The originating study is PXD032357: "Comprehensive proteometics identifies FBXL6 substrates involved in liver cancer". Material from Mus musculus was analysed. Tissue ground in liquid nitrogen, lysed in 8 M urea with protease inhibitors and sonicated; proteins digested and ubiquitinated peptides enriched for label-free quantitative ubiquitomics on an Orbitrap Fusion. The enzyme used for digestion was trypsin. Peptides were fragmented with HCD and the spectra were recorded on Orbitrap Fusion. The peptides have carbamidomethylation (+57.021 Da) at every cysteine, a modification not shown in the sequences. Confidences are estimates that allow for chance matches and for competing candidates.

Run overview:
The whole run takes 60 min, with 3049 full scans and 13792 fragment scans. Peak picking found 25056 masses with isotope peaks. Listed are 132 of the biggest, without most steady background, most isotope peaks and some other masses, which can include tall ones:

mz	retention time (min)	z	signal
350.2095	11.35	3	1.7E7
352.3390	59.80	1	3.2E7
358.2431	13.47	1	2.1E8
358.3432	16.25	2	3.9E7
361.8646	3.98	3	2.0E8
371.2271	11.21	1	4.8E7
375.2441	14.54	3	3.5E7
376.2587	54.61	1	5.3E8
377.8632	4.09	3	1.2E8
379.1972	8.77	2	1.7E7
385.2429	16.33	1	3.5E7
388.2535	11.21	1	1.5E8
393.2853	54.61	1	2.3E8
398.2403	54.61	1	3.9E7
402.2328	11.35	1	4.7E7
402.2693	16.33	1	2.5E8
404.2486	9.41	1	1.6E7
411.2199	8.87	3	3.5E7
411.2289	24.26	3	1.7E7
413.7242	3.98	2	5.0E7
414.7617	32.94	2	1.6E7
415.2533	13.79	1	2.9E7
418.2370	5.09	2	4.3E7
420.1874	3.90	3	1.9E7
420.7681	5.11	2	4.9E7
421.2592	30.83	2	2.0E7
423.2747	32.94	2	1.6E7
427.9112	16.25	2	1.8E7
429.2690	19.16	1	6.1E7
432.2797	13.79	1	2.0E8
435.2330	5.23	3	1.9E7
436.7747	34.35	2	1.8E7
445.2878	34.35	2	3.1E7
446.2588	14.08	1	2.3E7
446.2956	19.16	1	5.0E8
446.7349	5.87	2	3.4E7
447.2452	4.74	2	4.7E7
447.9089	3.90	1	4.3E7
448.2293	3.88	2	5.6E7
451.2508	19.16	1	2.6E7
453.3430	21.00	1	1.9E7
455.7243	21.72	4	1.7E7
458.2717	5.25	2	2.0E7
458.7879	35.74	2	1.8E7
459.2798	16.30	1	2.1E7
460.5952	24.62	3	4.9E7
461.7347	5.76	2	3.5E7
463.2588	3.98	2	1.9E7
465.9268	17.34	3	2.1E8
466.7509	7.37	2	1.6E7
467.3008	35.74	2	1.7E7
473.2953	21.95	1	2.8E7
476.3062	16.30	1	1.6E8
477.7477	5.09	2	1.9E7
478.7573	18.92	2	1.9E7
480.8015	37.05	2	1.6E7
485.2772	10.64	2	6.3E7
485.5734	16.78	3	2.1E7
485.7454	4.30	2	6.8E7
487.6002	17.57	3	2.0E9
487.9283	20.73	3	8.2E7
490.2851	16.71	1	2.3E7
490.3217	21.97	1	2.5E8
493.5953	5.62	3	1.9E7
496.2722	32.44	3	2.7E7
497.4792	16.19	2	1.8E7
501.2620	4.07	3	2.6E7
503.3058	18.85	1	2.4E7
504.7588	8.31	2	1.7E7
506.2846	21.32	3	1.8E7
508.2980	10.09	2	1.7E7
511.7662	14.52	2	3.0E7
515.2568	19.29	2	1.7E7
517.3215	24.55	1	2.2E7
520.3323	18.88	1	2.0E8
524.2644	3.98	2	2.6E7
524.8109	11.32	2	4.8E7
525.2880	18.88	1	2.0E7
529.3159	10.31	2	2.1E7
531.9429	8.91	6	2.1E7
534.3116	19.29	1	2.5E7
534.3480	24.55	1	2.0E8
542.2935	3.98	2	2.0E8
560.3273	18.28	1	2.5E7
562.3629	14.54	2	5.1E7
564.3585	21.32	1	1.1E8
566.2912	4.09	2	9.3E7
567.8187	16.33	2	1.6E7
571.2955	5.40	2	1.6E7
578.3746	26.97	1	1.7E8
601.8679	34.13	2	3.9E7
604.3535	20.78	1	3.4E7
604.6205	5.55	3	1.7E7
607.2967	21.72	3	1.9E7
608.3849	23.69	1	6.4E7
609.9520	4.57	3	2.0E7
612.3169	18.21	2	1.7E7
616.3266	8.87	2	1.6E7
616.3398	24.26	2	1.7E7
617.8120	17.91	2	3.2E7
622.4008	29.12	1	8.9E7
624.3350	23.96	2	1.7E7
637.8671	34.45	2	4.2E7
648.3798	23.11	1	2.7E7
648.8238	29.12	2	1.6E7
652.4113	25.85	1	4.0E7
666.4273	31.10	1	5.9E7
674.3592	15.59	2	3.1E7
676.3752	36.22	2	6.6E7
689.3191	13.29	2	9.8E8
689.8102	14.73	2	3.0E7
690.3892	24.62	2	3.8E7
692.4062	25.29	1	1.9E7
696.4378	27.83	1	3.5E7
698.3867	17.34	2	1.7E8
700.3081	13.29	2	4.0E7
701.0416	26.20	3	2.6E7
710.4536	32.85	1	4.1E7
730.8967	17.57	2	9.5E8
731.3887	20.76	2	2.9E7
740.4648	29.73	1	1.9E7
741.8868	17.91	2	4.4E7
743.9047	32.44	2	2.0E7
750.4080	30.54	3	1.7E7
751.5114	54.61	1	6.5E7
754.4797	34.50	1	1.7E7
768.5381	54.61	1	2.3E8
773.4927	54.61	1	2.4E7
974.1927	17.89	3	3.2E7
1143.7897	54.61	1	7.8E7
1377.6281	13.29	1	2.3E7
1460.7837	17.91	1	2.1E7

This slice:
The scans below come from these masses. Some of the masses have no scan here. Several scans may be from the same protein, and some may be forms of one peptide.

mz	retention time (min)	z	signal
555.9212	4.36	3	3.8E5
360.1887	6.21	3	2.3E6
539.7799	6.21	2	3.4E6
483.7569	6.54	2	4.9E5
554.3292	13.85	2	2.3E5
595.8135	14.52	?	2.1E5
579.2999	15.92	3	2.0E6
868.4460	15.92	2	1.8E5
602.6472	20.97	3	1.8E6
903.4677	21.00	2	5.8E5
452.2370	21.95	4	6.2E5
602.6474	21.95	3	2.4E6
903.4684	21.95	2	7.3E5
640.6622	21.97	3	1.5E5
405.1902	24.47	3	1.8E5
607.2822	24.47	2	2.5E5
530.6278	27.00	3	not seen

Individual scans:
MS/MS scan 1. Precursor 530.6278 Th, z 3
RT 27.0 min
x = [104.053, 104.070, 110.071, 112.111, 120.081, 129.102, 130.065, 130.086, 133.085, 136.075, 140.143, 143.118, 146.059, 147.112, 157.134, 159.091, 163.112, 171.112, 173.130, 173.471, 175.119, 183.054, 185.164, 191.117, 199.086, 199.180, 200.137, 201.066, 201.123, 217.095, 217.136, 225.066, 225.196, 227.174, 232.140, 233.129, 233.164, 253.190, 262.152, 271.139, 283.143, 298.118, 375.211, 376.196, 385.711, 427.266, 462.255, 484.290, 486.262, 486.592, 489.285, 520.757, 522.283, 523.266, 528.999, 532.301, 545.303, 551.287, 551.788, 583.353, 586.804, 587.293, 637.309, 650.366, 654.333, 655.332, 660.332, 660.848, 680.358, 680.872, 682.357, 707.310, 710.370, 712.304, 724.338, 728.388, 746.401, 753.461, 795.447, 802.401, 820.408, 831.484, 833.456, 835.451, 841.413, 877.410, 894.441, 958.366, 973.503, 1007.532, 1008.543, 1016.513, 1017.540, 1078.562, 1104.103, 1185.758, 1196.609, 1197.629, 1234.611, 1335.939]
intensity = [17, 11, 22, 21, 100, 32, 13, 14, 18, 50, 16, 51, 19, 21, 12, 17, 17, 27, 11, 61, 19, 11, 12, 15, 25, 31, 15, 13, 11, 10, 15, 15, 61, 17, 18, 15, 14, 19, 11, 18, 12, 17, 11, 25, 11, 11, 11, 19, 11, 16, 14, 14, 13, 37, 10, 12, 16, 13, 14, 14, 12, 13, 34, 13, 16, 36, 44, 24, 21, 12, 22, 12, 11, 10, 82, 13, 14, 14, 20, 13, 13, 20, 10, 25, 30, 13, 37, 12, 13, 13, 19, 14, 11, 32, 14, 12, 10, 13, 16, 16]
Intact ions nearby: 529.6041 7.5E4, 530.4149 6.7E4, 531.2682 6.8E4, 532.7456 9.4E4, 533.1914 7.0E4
Interpreted peaks: 175.12 [y1 +R]; 262.15 [y2 +S]; 376.20 [y3 +N]; 523.27 [y4 +F]; 637.31 [y5 +N]; 724.34 [y6 +S]; 894.44 [y8 +GL]; 1007.53 [y9 +L]; 1078.56 [y10 +A]; 660.85 [y11^2 +K[GG]]; 171.11 [b2 +GL]; 583.35 [b5 +VK[GG]A]; 753.46 [b7 +LG]; 707.31 [y6-NH3]; 820.41 [y7-NH3]; 877.41 [y8-NH3]; 143.12 [a2]; 427.27 [int. K[GG]AL]; 484.29 [int. K[GG]ALG]; 120.08 [F immonium]
Shortlist:
* GLVK[GG]ALGLSNFNSR, probability 99%
From: Aldo-keto reductase family 1 member A1 (Akr1a1, Q9JII6)

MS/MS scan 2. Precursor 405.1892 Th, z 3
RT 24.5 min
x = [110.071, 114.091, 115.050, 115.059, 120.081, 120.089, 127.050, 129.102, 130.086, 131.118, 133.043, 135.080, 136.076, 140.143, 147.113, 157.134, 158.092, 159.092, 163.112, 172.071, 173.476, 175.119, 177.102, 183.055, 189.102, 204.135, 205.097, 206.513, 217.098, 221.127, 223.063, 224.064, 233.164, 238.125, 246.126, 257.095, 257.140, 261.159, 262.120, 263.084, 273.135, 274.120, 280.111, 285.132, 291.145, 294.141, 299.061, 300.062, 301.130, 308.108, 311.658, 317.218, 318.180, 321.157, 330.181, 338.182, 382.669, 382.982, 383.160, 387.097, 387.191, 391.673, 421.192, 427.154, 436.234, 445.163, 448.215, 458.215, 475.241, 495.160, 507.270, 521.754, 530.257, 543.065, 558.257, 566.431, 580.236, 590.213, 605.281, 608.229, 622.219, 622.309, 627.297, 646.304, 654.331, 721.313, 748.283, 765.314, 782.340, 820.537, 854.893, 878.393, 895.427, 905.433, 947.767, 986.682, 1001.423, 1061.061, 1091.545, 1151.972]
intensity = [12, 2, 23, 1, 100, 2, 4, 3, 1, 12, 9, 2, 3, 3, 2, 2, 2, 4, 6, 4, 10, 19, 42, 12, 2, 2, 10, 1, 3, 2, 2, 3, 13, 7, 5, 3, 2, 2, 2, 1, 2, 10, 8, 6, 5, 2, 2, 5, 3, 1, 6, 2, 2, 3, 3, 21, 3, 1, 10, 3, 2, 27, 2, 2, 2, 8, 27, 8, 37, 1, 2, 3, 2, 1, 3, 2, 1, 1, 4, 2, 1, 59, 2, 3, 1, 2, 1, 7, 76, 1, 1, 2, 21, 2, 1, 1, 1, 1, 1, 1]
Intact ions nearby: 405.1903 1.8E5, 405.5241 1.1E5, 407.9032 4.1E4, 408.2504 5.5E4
Interpreted peaks: 175.12 [y1 +R]; 338.18 [y2 +Y]; 475.24 [y3 +H]; 238.13 [y3^2]; 622.31 [y4 +F]; 311.66 [y4^2]; 782.34 [y5 +C]; 391.67 [y5^2]; 895.43 [y6 +L]; 448.22 [y6^2]; 521.75 [y7^2 +F]; 115.05 [b2 +GG]; 172.07 [b3 +G]; 158.09 [y1-NH3]; 321.16 [y2-NH3]; 458.22 [y3-NH3]; 605.28 [y4-NH3]; 765.31 [y5-NH3]; 383.16 [y5-NH3^2]; 878.39 [y6-NH3]; 301.13 [b4-H2O]; 721.31 [b7-H2O]; 177.10 [int. GF-CO]; 205.10 [int. GF]; 233.16 [int. FL-CO]; 246.13 [int. LC-CO]; 257.14 [int. FH-CO]; 261.16 [int. FL]; 262.12 [int. GGF]; 274.12 [int. LC]; 280.11 [int. CF-CO]; 285.13 [int. FH]; 308.11 [int. CF]; 318.18 [int. GFL]; 421.19 [int. FLC]; 445.16 [int. CFH]; 608.23 [int. CFHY]; 110.07 [H immonium]; 120.08 [F immonium]; 133.04 [C(cam) immonium]; 136.08 [Y immonium]
Shortlist:
* GGGFLCFHYR, probability 99%
From: G patch domain-containing protein 3 (Gpatch3, Q8BIY1)

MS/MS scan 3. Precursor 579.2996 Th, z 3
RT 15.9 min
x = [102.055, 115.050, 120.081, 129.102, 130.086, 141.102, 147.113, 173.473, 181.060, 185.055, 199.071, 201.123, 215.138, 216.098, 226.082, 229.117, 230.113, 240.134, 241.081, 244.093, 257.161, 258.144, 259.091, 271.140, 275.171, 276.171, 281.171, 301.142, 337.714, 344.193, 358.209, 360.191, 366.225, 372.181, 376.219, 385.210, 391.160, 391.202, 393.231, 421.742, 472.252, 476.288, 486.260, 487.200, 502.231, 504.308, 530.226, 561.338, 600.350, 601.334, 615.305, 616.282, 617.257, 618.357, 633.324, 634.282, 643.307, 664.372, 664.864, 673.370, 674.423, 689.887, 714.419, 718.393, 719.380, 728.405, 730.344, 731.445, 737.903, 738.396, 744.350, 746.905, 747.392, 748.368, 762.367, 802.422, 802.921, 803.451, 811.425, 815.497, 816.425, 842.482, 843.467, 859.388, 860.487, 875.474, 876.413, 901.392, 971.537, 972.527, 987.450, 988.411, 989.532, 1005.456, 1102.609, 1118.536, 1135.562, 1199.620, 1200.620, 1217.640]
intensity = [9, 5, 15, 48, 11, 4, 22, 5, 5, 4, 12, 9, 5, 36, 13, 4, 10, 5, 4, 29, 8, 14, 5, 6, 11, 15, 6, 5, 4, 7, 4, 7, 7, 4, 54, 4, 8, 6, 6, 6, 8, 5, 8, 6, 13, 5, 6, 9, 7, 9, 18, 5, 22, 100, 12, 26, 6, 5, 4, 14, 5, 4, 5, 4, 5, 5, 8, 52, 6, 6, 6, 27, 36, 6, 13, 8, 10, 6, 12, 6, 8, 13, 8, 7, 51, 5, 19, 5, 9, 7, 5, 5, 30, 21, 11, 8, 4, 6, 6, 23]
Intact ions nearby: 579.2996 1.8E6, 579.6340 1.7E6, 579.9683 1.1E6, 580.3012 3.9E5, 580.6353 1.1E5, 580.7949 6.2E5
Interpreted peaks: 147.11 [y1 +K]; 275.17 [y2 +Q]; 376.22 [y3 +T]; 618.36 [y4 +K[GG]]; 731.45 [y5 +I]; 366.23 [y5^2]; 860.49 [y6 +E]; 989.53 [y7 +E]; 1102.61 [y8 +I]; 1217.64 [y9 +D]; 673.37 [y10^2 +K]; 746.91 [y11^2 +F]; 811.43 [y12^2 +E]; 244.09 [b2 +NE]; 391.16 [b3 +F]; 634.28 [b5 +KD]; 876.41 [b7 +IE]; 1005.46 [b8 +E]; 1118.54 [b9 +I]; 129.10 [y1-H2O]; 130.09 [y1-NH3]; 257.16 [y2-H2O]; 258.14 [y2-NH3]; 358.21 [y3-H2O]; 600.35 [y4-H2O]; 601.33 [y4-NH3]; 714.42 [y5-NH3]; 421.74 [y6-H2O^2]; 486.26 [y7-H2O^2]; 1199.62 [y9-H2O]; 1200.62 [y9-NH3]; 737.90 [y11-H2O^2]; 738.40 [y11-NH3^2]; 802.42 [y12-H2O^2]; 226.08 [b2-H2O]; 502.23 [b4-NH3]; 617.26 [b5-NH3]; 730.34 [b6-NH3]; 859.39 [b7-NH3]; 987.45 [b8-H2O]; 216.10 [a2]; 201.12 [int. DI-CO]; 229.12 [int. DI]; 230.11 [int. TQ]; 241.08 [int. EE-H2O]; 259.09 [int. EE]; 276.17 [int. FK]; 344.19 [int. K[GG]T]; 472.25 [int. K[GG]TQ]; 102.06 [E immonium]; 120.08 [F immonium]; 802.92 [y12-H2O^2 M+1]
Shortlist:
* NEFKDIEEIK[GG]TQK, probability 99%
From: Gap junction beta-2 protein (Gjb2, Q00977)

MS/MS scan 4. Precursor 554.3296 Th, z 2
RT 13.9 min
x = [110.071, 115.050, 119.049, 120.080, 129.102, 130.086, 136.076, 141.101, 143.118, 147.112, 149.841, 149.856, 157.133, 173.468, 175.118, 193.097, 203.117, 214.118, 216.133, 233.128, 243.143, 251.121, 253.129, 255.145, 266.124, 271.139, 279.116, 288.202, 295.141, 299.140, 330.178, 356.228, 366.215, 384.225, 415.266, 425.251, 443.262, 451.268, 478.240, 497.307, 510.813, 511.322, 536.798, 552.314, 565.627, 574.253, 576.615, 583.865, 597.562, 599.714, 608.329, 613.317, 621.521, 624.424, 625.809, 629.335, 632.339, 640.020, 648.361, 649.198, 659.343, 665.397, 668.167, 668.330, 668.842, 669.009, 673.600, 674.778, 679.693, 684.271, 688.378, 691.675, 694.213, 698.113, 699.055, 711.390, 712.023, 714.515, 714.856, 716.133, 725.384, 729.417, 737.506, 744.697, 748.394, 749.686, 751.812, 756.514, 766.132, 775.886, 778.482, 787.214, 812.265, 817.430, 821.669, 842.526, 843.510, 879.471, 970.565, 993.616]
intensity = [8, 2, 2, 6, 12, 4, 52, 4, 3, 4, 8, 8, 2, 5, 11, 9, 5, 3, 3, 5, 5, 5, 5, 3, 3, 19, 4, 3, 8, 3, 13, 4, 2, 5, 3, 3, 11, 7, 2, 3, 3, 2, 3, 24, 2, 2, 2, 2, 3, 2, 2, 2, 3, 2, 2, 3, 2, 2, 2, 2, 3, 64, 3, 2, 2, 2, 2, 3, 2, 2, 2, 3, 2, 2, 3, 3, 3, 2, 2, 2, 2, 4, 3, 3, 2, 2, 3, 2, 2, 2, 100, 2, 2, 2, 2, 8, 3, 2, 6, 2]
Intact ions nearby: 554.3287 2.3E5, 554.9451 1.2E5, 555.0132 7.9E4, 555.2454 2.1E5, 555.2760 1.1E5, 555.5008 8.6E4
Interpreted peaks: 175.12 [y1 +R]; 288.20 [y2 +I]; 451.27 [y3 +Y]; 552.31 [y4 +T]; 665.40 [y5 +I]; 778.48 [y6 +I]; 510.81 [y7^2 +K[GG]]; 330.18 [b2 +SK[GG]]; 443.26 [b3 +I]; 425.25 [b3-H2O]; 415.27 [a3]; 356.23 [int. K[GG]I]; 136.08 [Y immonium]
Shortlist:
* SK[GG]IITYIR, probability 99%
From: Lysine--tRNA ligase (Kars1, Q99MN1)

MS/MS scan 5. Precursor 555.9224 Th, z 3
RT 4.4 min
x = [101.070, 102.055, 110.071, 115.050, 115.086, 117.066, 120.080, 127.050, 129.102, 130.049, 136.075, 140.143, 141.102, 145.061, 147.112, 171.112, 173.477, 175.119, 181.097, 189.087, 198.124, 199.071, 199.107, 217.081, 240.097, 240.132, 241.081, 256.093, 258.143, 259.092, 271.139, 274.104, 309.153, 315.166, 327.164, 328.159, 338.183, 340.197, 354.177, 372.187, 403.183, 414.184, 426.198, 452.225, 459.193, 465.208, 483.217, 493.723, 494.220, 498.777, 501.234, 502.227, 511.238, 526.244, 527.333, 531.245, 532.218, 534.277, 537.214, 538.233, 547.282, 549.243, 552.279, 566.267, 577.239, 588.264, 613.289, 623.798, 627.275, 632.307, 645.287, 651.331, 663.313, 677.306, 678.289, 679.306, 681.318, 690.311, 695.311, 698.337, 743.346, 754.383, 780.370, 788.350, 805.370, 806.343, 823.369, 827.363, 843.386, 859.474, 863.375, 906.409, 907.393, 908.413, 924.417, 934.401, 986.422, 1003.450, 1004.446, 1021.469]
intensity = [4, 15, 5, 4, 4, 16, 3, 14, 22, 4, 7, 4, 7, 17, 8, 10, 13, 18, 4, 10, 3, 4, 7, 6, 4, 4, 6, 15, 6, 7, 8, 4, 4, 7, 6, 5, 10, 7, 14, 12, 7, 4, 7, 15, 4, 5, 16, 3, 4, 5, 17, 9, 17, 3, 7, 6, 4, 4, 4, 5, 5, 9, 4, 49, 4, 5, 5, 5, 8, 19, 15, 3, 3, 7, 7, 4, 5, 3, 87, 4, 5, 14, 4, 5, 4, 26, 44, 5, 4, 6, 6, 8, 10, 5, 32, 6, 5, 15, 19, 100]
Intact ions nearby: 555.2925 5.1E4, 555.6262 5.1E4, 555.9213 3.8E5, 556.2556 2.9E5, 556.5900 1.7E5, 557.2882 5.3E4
Interpreted peaks: 175.12 [y1 +R]; 338.18 [y2 +Y]; 452.23 [y3 +N]; 566.27 [y4 +N]; 695.31 [y5 +E]; 823.37 [y6 +Q]; 924.42 [y7 +T]; 1021.47 [y8 +P]; 511.24 [y8^2]; 632.31 [y9^2 +K[GG]]; 145.06 [b2 +GS]; 274.10 [b3 +E]; 645.29 [b5 +EK[GG]]; 843.39 [b7 +PT]; 549.24 [y4-NH3]; 677.31 [y5-H2O]; 678.29 [y5-NH3]; 806.34 [y6-NH3]; 403.18 [y6-H2O^2]; 906.41 [y7-H2O]; 907.39 [y7-NH3]; 1004.45 [y8-NH3]; 623.80 [y9-NH3^2]; 127.05 [b2-H2O]; 256.09 [b3-H2O]; 627.28 [b5-H2O]; 117.07 [a2]; 171.11 [int. PT-CO]; 181.10 [int. PT-H2O]; 189.09 [int. SE-CO]; 199.07 [int. SE-H2O]; 199.11 [int. PT]; 217.08 [int. SE]; 241.08 [int. EE-H2O]; 259.09 [int. EE]; 309.15 [int. PTQ-H2O]; 327.16 [int. PTQ]; 340.20 [int. K[GG]P]; 354.18 [int. EK[GG]-H2O]; 372.19 [int. EK[GG]]; 483.22 [int. EEK[GG]-H2O]; 501.23 [int. EEK[GG]]; 588.26 [int. SEEK[GG]]; 101.07 [Q immonium]; 102.06 [E immonium]; 136.08 [Y immonium]
Shortlist:
* GSEEK[GG]PTQENNYR, probability 99%
From: Sodium-dependent phosphate transporter 2 (Slc20a2, Q80UP8)

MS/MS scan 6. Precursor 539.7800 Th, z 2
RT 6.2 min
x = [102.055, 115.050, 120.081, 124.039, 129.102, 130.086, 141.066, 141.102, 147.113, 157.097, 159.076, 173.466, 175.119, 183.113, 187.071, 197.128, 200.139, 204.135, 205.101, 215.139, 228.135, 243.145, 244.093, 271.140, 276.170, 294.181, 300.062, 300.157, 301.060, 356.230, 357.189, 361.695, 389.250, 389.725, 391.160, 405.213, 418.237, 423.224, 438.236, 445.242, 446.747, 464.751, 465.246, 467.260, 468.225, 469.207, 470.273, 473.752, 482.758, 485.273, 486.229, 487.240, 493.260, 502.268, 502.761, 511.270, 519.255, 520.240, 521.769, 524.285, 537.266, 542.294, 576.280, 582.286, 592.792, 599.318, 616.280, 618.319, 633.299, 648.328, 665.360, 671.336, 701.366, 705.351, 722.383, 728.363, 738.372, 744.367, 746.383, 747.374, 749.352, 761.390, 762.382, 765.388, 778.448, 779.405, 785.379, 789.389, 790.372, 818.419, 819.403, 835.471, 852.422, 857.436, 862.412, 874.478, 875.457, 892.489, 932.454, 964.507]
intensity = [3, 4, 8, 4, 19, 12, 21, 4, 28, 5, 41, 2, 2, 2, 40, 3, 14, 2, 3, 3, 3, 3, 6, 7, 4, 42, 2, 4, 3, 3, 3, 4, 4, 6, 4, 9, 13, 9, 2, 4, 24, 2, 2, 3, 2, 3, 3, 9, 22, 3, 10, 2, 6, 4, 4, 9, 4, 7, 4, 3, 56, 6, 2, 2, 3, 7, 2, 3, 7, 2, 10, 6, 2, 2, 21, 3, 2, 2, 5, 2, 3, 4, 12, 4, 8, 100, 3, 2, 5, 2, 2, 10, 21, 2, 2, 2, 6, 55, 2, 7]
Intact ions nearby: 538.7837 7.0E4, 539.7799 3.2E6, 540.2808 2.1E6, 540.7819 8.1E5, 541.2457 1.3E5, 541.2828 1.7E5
Interpreted peaks: 147.11 [y1 +K]; 294.18 [y2 +F]; 423.22 [y3 +E]; 537.27 [y4 +N]; 779.41 [y5 +K[GG]]; 892.49 [y6 +I]; 446.75 [y6^2]; 511.27 [y7^2 +E]; 187.07 [b2 +GE]; 300.16 [b3 +I]; 542.29 [b4 +K[GG]]; 785.38 [b6 +NE]; 932.45 [b7 +F]; 129.10 [y1-H2O]; 130.09 [y1-NH3]; 276.17 [y2-H2O]; 405.21 [y3-H2O]; 519.26 [y4-H2O]; 520.24 [y4-NH3]; 761.39 [y5-H2O]; 762.38 [y5-NH3]; 874.48 [y6-H2O]; 875.46 [y6-NH3]; 438.24 [y6-NH3^2]; 502.27 [y7-H2O^2]; 502.76 [y7-NH3^2]; 524.29 [b4-H2O]; 159.08 [a2]; 244.09 [int. NE]; 356.23 [int. IK[GG]]; 357.19 [int. K[GG]N]; 391.16 [int. NEF]; 467.26 [int. EIK[GG]-H2O]; 470.27 [int. IK[GG]N]; 485.27 [int. EIK[GG]]; 486.23 [int. K[GG]NE]; 599.32 [int. EIK[GG]N]; 633.30 [int. K[GG]NEF]; 102.06 [E immonium]; 120.08 [F immonium]
Shortlist:
* GEIK[GG]NEFK, probability 99%
From: Gap junction beta-2 protein (Gjb2, Q00977)

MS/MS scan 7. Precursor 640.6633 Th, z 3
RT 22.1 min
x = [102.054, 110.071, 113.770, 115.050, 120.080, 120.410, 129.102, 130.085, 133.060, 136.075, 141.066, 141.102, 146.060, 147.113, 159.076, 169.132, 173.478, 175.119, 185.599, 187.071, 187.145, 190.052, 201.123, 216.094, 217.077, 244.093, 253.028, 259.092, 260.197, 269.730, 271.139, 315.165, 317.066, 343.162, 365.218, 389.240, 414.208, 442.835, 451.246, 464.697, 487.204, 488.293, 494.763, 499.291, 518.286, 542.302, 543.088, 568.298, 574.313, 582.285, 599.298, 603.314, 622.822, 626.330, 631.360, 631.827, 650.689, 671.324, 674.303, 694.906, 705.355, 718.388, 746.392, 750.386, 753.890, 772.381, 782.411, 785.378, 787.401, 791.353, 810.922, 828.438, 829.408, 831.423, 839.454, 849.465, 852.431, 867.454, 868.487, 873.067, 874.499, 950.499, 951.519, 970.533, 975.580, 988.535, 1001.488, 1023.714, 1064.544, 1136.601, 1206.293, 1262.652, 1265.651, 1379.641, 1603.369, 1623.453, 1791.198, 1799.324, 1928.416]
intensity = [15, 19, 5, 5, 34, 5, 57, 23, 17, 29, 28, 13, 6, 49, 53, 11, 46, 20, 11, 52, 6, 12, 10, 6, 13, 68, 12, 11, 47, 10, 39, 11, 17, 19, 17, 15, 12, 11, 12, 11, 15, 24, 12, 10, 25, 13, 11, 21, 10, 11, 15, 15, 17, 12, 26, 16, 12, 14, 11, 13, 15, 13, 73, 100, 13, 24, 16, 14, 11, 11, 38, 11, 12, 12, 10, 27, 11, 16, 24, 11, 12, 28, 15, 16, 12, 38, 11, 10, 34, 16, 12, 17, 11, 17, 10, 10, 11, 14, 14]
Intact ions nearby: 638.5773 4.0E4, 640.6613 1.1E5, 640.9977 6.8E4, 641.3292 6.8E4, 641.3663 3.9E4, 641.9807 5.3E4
Compared with scan 6, this peptide measures about 841.42 Da heavier. Shared peaks include scan 6's b2, b4, b6 and y1. Shifted by that mass, divided by the ion's charge: that scan's y6^2 to 867.45 (y12^2 here).
Interpreted peaks: 147.11 [y1 +K]; 260.20 [y2 +I]; 389.24 [y3 +E]; 518.29 [y4 +E]; 631.36 [y5 +I]; 746.39 [y6 +D]; 988.54 [y7 +K[GG]]; 494.76 [y7^2]; 568.30 [y8^2 +F]; 810.92 [y11^2 +K[GG]NE]; 867.45 [y12^2 +I]; 187.07 [b2 +GE]; 542.30 [b4 +IK[GG]]; 785.38 [b6 +NE]; 129.10 [y1-H2O]; 130.09 [y1-NH3]; 970.53 [y7-H2O]; 159.08 [a2]; 487.20 [int. DIEE]; 102.05 [E immonium]; 120.08 [F immonium]
Shortlist:
* GEIK[GG]NEFK[GG]DIEEIK, probability 80%
From: Gap junction beta-2 protein (Gjb2, Q00977), if the peptide is right

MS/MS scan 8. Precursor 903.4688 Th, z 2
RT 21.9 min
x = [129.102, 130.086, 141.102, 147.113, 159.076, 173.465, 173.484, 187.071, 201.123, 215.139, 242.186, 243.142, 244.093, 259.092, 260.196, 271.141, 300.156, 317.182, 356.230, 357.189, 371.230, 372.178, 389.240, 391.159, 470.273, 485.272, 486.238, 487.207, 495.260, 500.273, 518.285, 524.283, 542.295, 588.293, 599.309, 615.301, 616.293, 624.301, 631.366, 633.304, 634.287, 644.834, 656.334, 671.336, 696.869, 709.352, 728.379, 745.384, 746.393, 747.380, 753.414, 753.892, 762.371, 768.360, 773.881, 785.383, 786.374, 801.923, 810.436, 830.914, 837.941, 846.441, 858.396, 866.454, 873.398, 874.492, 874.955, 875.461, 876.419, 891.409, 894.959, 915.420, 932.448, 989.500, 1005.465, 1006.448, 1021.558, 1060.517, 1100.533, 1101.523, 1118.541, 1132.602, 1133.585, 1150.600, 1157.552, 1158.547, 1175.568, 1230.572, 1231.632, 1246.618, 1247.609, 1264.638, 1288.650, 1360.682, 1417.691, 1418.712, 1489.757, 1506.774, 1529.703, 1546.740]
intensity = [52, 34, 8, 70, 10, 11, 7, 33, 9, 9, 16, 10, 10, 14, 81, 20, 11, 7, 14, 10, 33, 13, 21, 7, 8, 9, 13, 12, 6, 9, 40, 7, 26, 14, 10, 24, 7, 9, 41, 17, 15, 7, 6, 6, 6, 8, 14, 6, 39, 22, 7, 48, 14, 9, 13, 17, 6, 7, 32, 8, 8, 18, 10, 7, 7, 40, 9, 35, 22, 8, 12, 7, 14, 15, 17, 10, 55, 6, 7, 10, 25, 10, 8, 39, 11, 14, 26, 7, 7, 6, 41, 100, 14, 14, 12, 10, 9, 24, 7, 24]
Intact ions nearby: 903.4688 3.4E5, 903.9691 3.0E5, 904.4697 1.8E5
Against scan 6, the neutral mass is about 727.38 Da heavier. The peaks in common include that scan's b2, b3, b4, b6, b7 and y1. Shifted by that mass, divided by the ion's charge: scan 6's y2 to 1021.56 (y8 here), y3 to 1150.60 (y9 here), y4 to 1264.64 (y10 here), y5 to 1506.77 (y11 here), y6^2 to 810.44 (y12^2 here).
Interpreted peaks: 147.11 [y1 +K]; 260.20 [y2 +I]; 389.24 [y3 +E]; 518.29 [y4 +E]; 631.37 [y5 +I]; 746.39 [y6 +D]; 874.49 [y7 +K]; 1021.56 [y8 +F]; 1150.60 [y9 +E]; 1264.64 [y10 +N]; 1506.77 [y11 +K[GG]]; 753.89 [y11^2]; 810.44 [y12^2 +I]; 874.96 [y13^2 +E]; 187.07 [b2 +GE]; 300.16 [b3 +I]; 542.30 [b4 +K[GG]]; 656.33 [b5 +N]; 785.38 [b6 +E]; 932.45 [b7 +F]; 1175.57 [b9 +KD]; 588.29 [b9^2]; 1288.65 [b10 +I]; 644.83 [b10^2]; 1417.69 [b11 +E]; 709.35 [b11^2]; 1546.74 [b12 +E]; 773.88 [b12^2]; 129.10 [y1-H2O]; 130.09 [y1-NH3]; 242.19 [y2-H2O]; 371.23 [y3-H2O]; 500.27 [y4-H2O]; 728.38 [y6-H2O]; 1132.60 [y9-H2O]; 1133.59 [y9-NH3]; 1246.62 [y10-H2O]; 1247.61 [y10-NH3]; 1489.76 [y11-NH3]; 745.38 [y11-NH3^2]; 801.92 [y12-NH3^2]; 866.45 [y13-NH3^2]; 524.28 [b4-H2O]; 768.36 [b6-NH3]; 915.42 [b7-NH3]; 1157.55 [b9-H2O]; 1158.55 [b9-NH3]; 1529.70 [b12-NH3]; 159.08 [a2]; 894.96 [parent-NH3^2]; 244.09 [int. NE]; 259.09 [int. EE]; 356.23 [int. IK[GG]]; 357.19 [int. K[GG]N]; 372.18 [int. IEE]; 391.16 [int. NEF]; 470.27 [int. IK[GG]N]; 485.27 [int. EIK[GG]]; 487.21 [int. DIEE]; 633.30 [int. K[GG]NEF]
Shortlist:
* GEIK[GG]NEFKDIEEIK, probability 99%
From: Gap junction beta-2 protein (Gjb2, Q00977)

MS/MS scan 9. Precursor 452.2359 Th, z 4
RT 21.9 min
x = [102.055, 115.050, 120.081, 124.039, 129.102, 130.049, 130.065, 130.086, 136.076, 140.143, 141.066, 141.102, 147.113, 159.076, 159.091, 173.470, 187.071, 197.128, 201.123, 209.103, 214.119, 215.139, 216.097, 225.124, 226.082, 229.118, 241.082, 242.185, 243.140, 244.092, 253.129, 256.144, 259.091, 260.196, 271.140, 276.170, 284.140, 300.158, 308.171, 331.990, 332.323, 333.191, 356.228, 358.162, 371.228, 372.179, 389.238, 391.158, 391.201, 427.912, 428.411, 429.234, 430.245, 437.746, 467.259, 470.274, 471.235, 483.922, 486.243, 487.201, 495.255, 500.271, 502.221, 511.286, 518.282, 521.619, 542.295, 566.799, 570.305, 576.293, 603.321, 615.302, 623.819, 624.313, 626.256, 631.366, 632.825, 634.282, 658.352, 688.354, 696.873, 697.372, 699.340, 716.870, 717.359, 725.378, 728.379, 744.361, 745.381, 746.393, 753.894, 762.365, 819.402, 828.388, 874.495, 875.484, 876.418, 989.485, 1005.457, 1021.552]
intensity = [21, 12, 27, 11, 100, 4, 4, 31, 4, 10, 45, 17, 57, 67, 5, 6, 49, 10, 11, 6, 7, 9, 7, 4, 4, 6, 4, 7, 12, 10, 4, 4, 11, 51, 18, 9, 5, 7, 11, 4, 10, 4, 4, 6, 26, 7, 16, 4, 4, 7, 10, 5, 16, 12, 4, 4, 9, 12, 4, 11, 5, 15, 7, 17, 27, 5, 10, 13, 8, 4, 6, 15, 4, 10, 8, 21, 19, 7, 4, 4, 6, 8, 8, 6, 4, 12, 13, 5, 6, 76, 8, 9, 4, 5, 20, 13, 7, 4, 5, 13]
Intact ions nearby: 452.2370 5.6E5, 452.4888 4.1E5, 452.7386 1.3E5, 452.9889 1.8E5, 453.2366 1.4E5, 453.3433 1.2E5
The same neutral mass as scan 8, at another charge and at about the same time. Shared peaks include scan 8's y2, y3, y4, y5, y6, y7, y8 and y11^2.
Interpreted peaks: 147.11 [y1 +K]; 260.20 [y2 +I]; 389.24 [y3 +E]; 518.28 [y4 +E]; 631.37 [y5 +I]; 746.39 [y6 +D]; 874.50 [y7 +K]; 437.75 [y7^2]; 1021.55 [y8 +F]; 511.29 [y8^2]; 632.83 [y10^2 +NE]; 753.89 [y11^2 +K[GG]]; 187.07 [b2 +GE]; 300.16 [b3 +I]; 542.30 [b4 +K[GG]]; 129.10 [y1-H2O]; 130.09 [y1-NH3]; 242.19 [y2-H2O]; 371.23 [y3-H2O]; 500.27 [y4-H2O]; 728.38 [y6-H2O]; 429.23 [y7-NH3^2]; 566.80 [y9-H2O^2]; 623.82 [y10-H2O^2]; 624.31 [y10-NH3^2]; 745.38 [y11-NH3^2]; 159.08 [a2]; 201.12 [int. DI-CO]; 216.10 [int. NE-CO]; 226.08 [int. NE-H2O]; 229.12 [int. DI]; 241.08 [int. EE-H2O]; 244.09 [int. NE]; 259.09 [int. EE]; 276.17 [int. FK]; 356.23 [int. IK[GG]]; 358.16 [int. DIE]; 372.18 [int. IEE]; 391.16 [int. NEF]; 470.27 [int. IK[GG]N]; 487.20 [int. DIEE]; 102.06 [E immonium]; 120.08 [F immonium]
Shortlist:
* GEIK[GG]NEFKDIEEIK, probability 99%
From: Gap junction beta-2 protein (Gjb2, Q00977)

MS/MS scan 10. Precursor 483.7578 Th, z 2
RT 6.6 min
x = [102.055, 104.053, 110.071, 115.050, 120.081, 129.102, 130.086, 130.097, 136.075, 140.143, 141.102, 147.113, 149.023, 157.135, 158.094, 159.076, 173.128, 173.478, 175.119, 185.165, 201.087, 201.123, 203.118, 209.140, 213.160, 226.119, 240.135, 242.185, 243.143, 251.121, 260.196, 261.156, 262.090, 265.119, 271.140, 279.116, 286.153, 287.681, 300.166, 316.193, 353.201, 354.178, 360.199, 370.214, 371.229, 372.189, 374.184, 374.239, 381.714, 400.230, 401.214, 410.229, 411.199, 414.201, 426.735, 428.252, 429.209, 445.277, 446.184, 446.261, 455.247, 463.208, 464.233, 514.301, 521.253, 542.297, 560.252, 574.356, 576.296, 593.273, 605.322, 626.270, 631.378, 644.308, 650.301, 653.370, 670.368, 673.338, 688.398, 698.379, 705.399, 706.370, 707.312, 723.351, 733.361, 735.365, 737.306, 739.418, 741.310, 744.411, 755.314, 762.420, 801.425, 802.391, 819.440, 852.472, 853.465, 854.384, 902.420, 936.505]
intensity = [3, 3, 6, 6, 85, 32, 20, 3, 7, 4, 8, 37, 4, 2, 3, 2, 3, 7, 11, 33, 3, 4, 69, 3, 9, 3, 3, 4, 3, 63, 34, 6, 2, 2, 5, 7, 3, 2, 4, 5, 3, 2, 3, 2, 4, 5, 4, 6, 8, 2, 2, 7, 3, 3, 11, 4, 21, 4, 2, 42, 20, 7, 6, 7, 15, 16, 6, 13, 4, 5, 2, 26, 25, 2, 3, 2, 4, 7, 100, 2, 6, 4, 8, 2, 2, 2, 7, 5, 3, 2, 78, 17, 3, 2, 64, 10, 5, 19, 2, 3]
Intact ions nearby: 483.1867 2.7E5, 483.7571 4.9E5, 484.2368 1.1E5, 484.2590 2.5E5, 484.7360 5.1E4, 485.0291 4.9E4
Interpreted peaks: 147.11 [y1 +K]; 260.20 [y2 +I]; 446.26 [y4 +GE]; 688.40 [y5 +K[GG]]; 819.44 [y6 +M]; 279.12 [b2 +FM]; 521.25 [b3 +K[GG]]; 707.31 [b5 +GE]; 129.10 [y1-H2O]; 130.09 [y1-NH3]; 242.19 [y2-H2O]; 371.23 [y3-H2O]; 428.25 [y4-H2O]; 801.43 [y6-H2O]; 401.21 [y6-H2O^2]; 802.39 [b6-H2O]; 251.12 [a2]; 300.17 [int. K[GG]G]; 374.18 [int. MK[GG]]; 411.20 [int. K[GG]GE-H2O]; 429.21 [int. K[GG]GE]; 542.30 [int. K[GG]GEI]; 560.25 [int. MK[GG]GE]; 102.06 [E immonium]; 104.05 [M immonium]; 120.08 [F immonium]
Shortlist:
* FMK[GG]GEIK, probability 99%
From: Gap junction beta-2 protein (Gjb2, Q00977)

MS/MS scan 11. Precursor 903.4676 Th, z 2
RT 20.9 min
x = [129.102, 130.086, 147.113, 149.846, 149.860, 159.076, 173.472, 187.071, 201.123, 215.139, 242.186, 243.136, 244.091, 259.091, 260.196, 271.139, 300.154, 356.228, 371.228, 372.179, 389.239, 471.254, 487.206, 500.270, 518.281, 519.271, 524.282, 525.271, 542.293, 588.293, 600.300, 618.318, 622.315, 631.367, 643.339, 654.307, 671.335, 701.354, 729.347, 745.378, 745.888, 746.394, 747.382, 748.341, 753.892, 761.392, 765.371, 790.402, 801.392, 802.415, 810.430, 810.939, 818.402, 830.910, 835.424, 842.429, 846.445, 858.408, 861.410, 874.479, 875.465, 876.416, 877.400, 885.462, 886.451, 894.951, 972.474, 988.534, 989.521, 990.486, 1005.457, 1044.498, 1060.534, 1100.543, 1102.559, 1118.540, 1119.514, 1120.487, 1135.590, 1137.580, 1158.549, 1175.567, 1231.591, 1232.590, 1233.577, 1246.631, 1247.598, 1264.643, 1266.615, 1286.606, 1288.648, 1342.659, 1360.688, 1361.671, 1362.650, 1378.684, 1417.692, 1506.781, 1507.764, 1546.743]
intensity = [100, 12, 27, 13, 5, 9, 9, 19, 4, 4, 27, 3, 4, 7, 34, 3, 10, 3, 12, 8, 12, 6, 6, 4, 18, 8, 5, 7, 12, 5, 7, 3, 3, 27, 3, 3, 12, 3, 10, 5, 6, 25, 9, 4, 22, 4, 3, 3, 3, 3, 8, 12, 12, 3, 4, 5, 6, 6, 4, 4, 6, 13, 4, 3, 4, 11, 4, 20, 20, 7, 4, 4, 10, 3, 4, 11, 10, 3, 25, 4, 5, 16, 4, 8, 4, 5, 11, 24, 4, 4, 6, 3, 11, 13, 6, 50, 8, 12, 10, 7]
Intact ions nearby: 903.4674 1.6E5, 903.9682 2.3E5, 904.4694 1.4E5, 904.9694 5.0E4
The same precursor as scan 8. A modification may sit on another residue here, which would move the fragments between the two sites. The peaks in common include that scan's y2, y3, y4, y5, y6, y11, y11^2 and y12^2.
Interpreted peaks: 147.11 [y1 +K]; 260.20 [y2 +I]; 389.24 [y3 +E]; 518.28 [y4 +E]; 631.37 [y5 +I]; 746.39 [y6 +D]; 988.53 [y7 +K[GG]]; 1135.59 [y8 +F]; 1264.64 [y9 +E]; 1378.68 [y10 +N]; 1506.78 [y11 +K]; 753.89 [y11^2]; 810.43 [y12^2 +I]; 187.07 [b2 +GE]; 300.15 [b3 +I]; 542.29 [b5 +KN]; 671.34 [b6 +E]; 818.40 [b7 +F]; 1060.53 [b8 +K[GG]]; 1175.57 [b9 +D]; 588.29 [b9^2]; 1288.65 [b10 +I]; 1417.69 [b11 +E]; 1546.74 [b12 +E]; 129.10 [y1-H2O]; 130.09 [y1-NH3]; 242.19 [y2-H2O]; 371.23 [y3-H2O]; 500.27 [y4-H2O]; 1246.63 [y9-H2O]; 1360.69 [y10-H2O]; 1361.67 [y10-NH3]; 745.38 [y11-NH3^2]; 524.28 [b5-H2O]; 525.27 [b5-NH3]; 654.31 [b6-NH3]; 1158.55 [b9-NH3]; 159.08 [a2]; 643.34 [a6]; 894.95 [parent-NH3^2]; 215.14 [int. EI-CO]; 243.14 [int. EI]; 244.09 [int. NE]; 259.09 [int. EE]; 356.23 [int. IKN]; 372.18 [int. IEE]; 471.25 [int. K[GG]DI]; 487.21 [int. DIEE]; 600.30 [int. K[GG]DIE]; 810.94 [y12^2 M+1]
Shortlist:
* GEIKNEFK[GG]DIEEIK, probability 99%
From: Gap junction beta-2 protein (Gjb2, Q00977)

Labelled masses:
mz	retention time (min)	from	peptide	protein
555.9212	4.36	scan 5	GSEEK[GG]PTQENNYR	Slc20a2
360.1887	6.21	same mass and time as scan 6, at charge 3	GEIK[GG]NEFK	Gjb2
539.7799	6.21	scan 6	GEIK[GG]NEFK	Gjb2
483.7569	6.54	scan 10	FMK[GG]GEIK	Gjb2
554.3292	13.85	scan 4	SK[GG]IITYIR	Kars1
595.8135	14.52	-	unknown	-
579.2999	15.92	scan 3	NEFKDIEEIK[GG]TQK	Gjb2
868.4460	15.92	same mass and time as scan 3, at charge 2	NEFKDIEEIK[GG]TQK	Gjb2
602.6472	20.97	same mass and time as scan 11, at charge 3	GEIKNEFK[GG]DIEEIK	Gjb2
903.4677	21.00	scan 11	GEIKNEFK[GG]DIEEIK	Gjb2
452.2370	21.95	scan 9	GEIK[GG]NEFKDIEEIK	Gjb2
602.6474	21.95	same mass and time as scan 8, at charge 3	GEIK[GG]NEFKDIEEIK	Gjb2
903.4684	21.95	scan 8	GEIK[GG]NEFKDIEEIK	Gjb2
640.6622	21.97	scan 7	GEIK[GG]NEFK[GG]DIEEIK (uncertain)	Gjb2, if the peptide is right
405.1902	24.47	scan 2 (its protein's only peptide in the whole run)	GGGFLCFHYR	Gpatch3 (rests on one peptide)
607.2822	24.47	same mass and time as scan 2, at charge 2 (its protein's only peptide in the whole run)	GGGFLCFHYR	Gpatch3 (rests on one peptide)
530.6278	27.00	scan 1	GLVK[GG]ALGLSNFNSR	Akr1a1

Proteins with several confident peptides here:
- Scans 3, 6, 8, 9, 10 and 11: 4 peptides of Gap junction beta-2 protein (Gjb2, Q00977). These scans cover residues 106-125 of its 226 residues. Scan 7 may belong here too.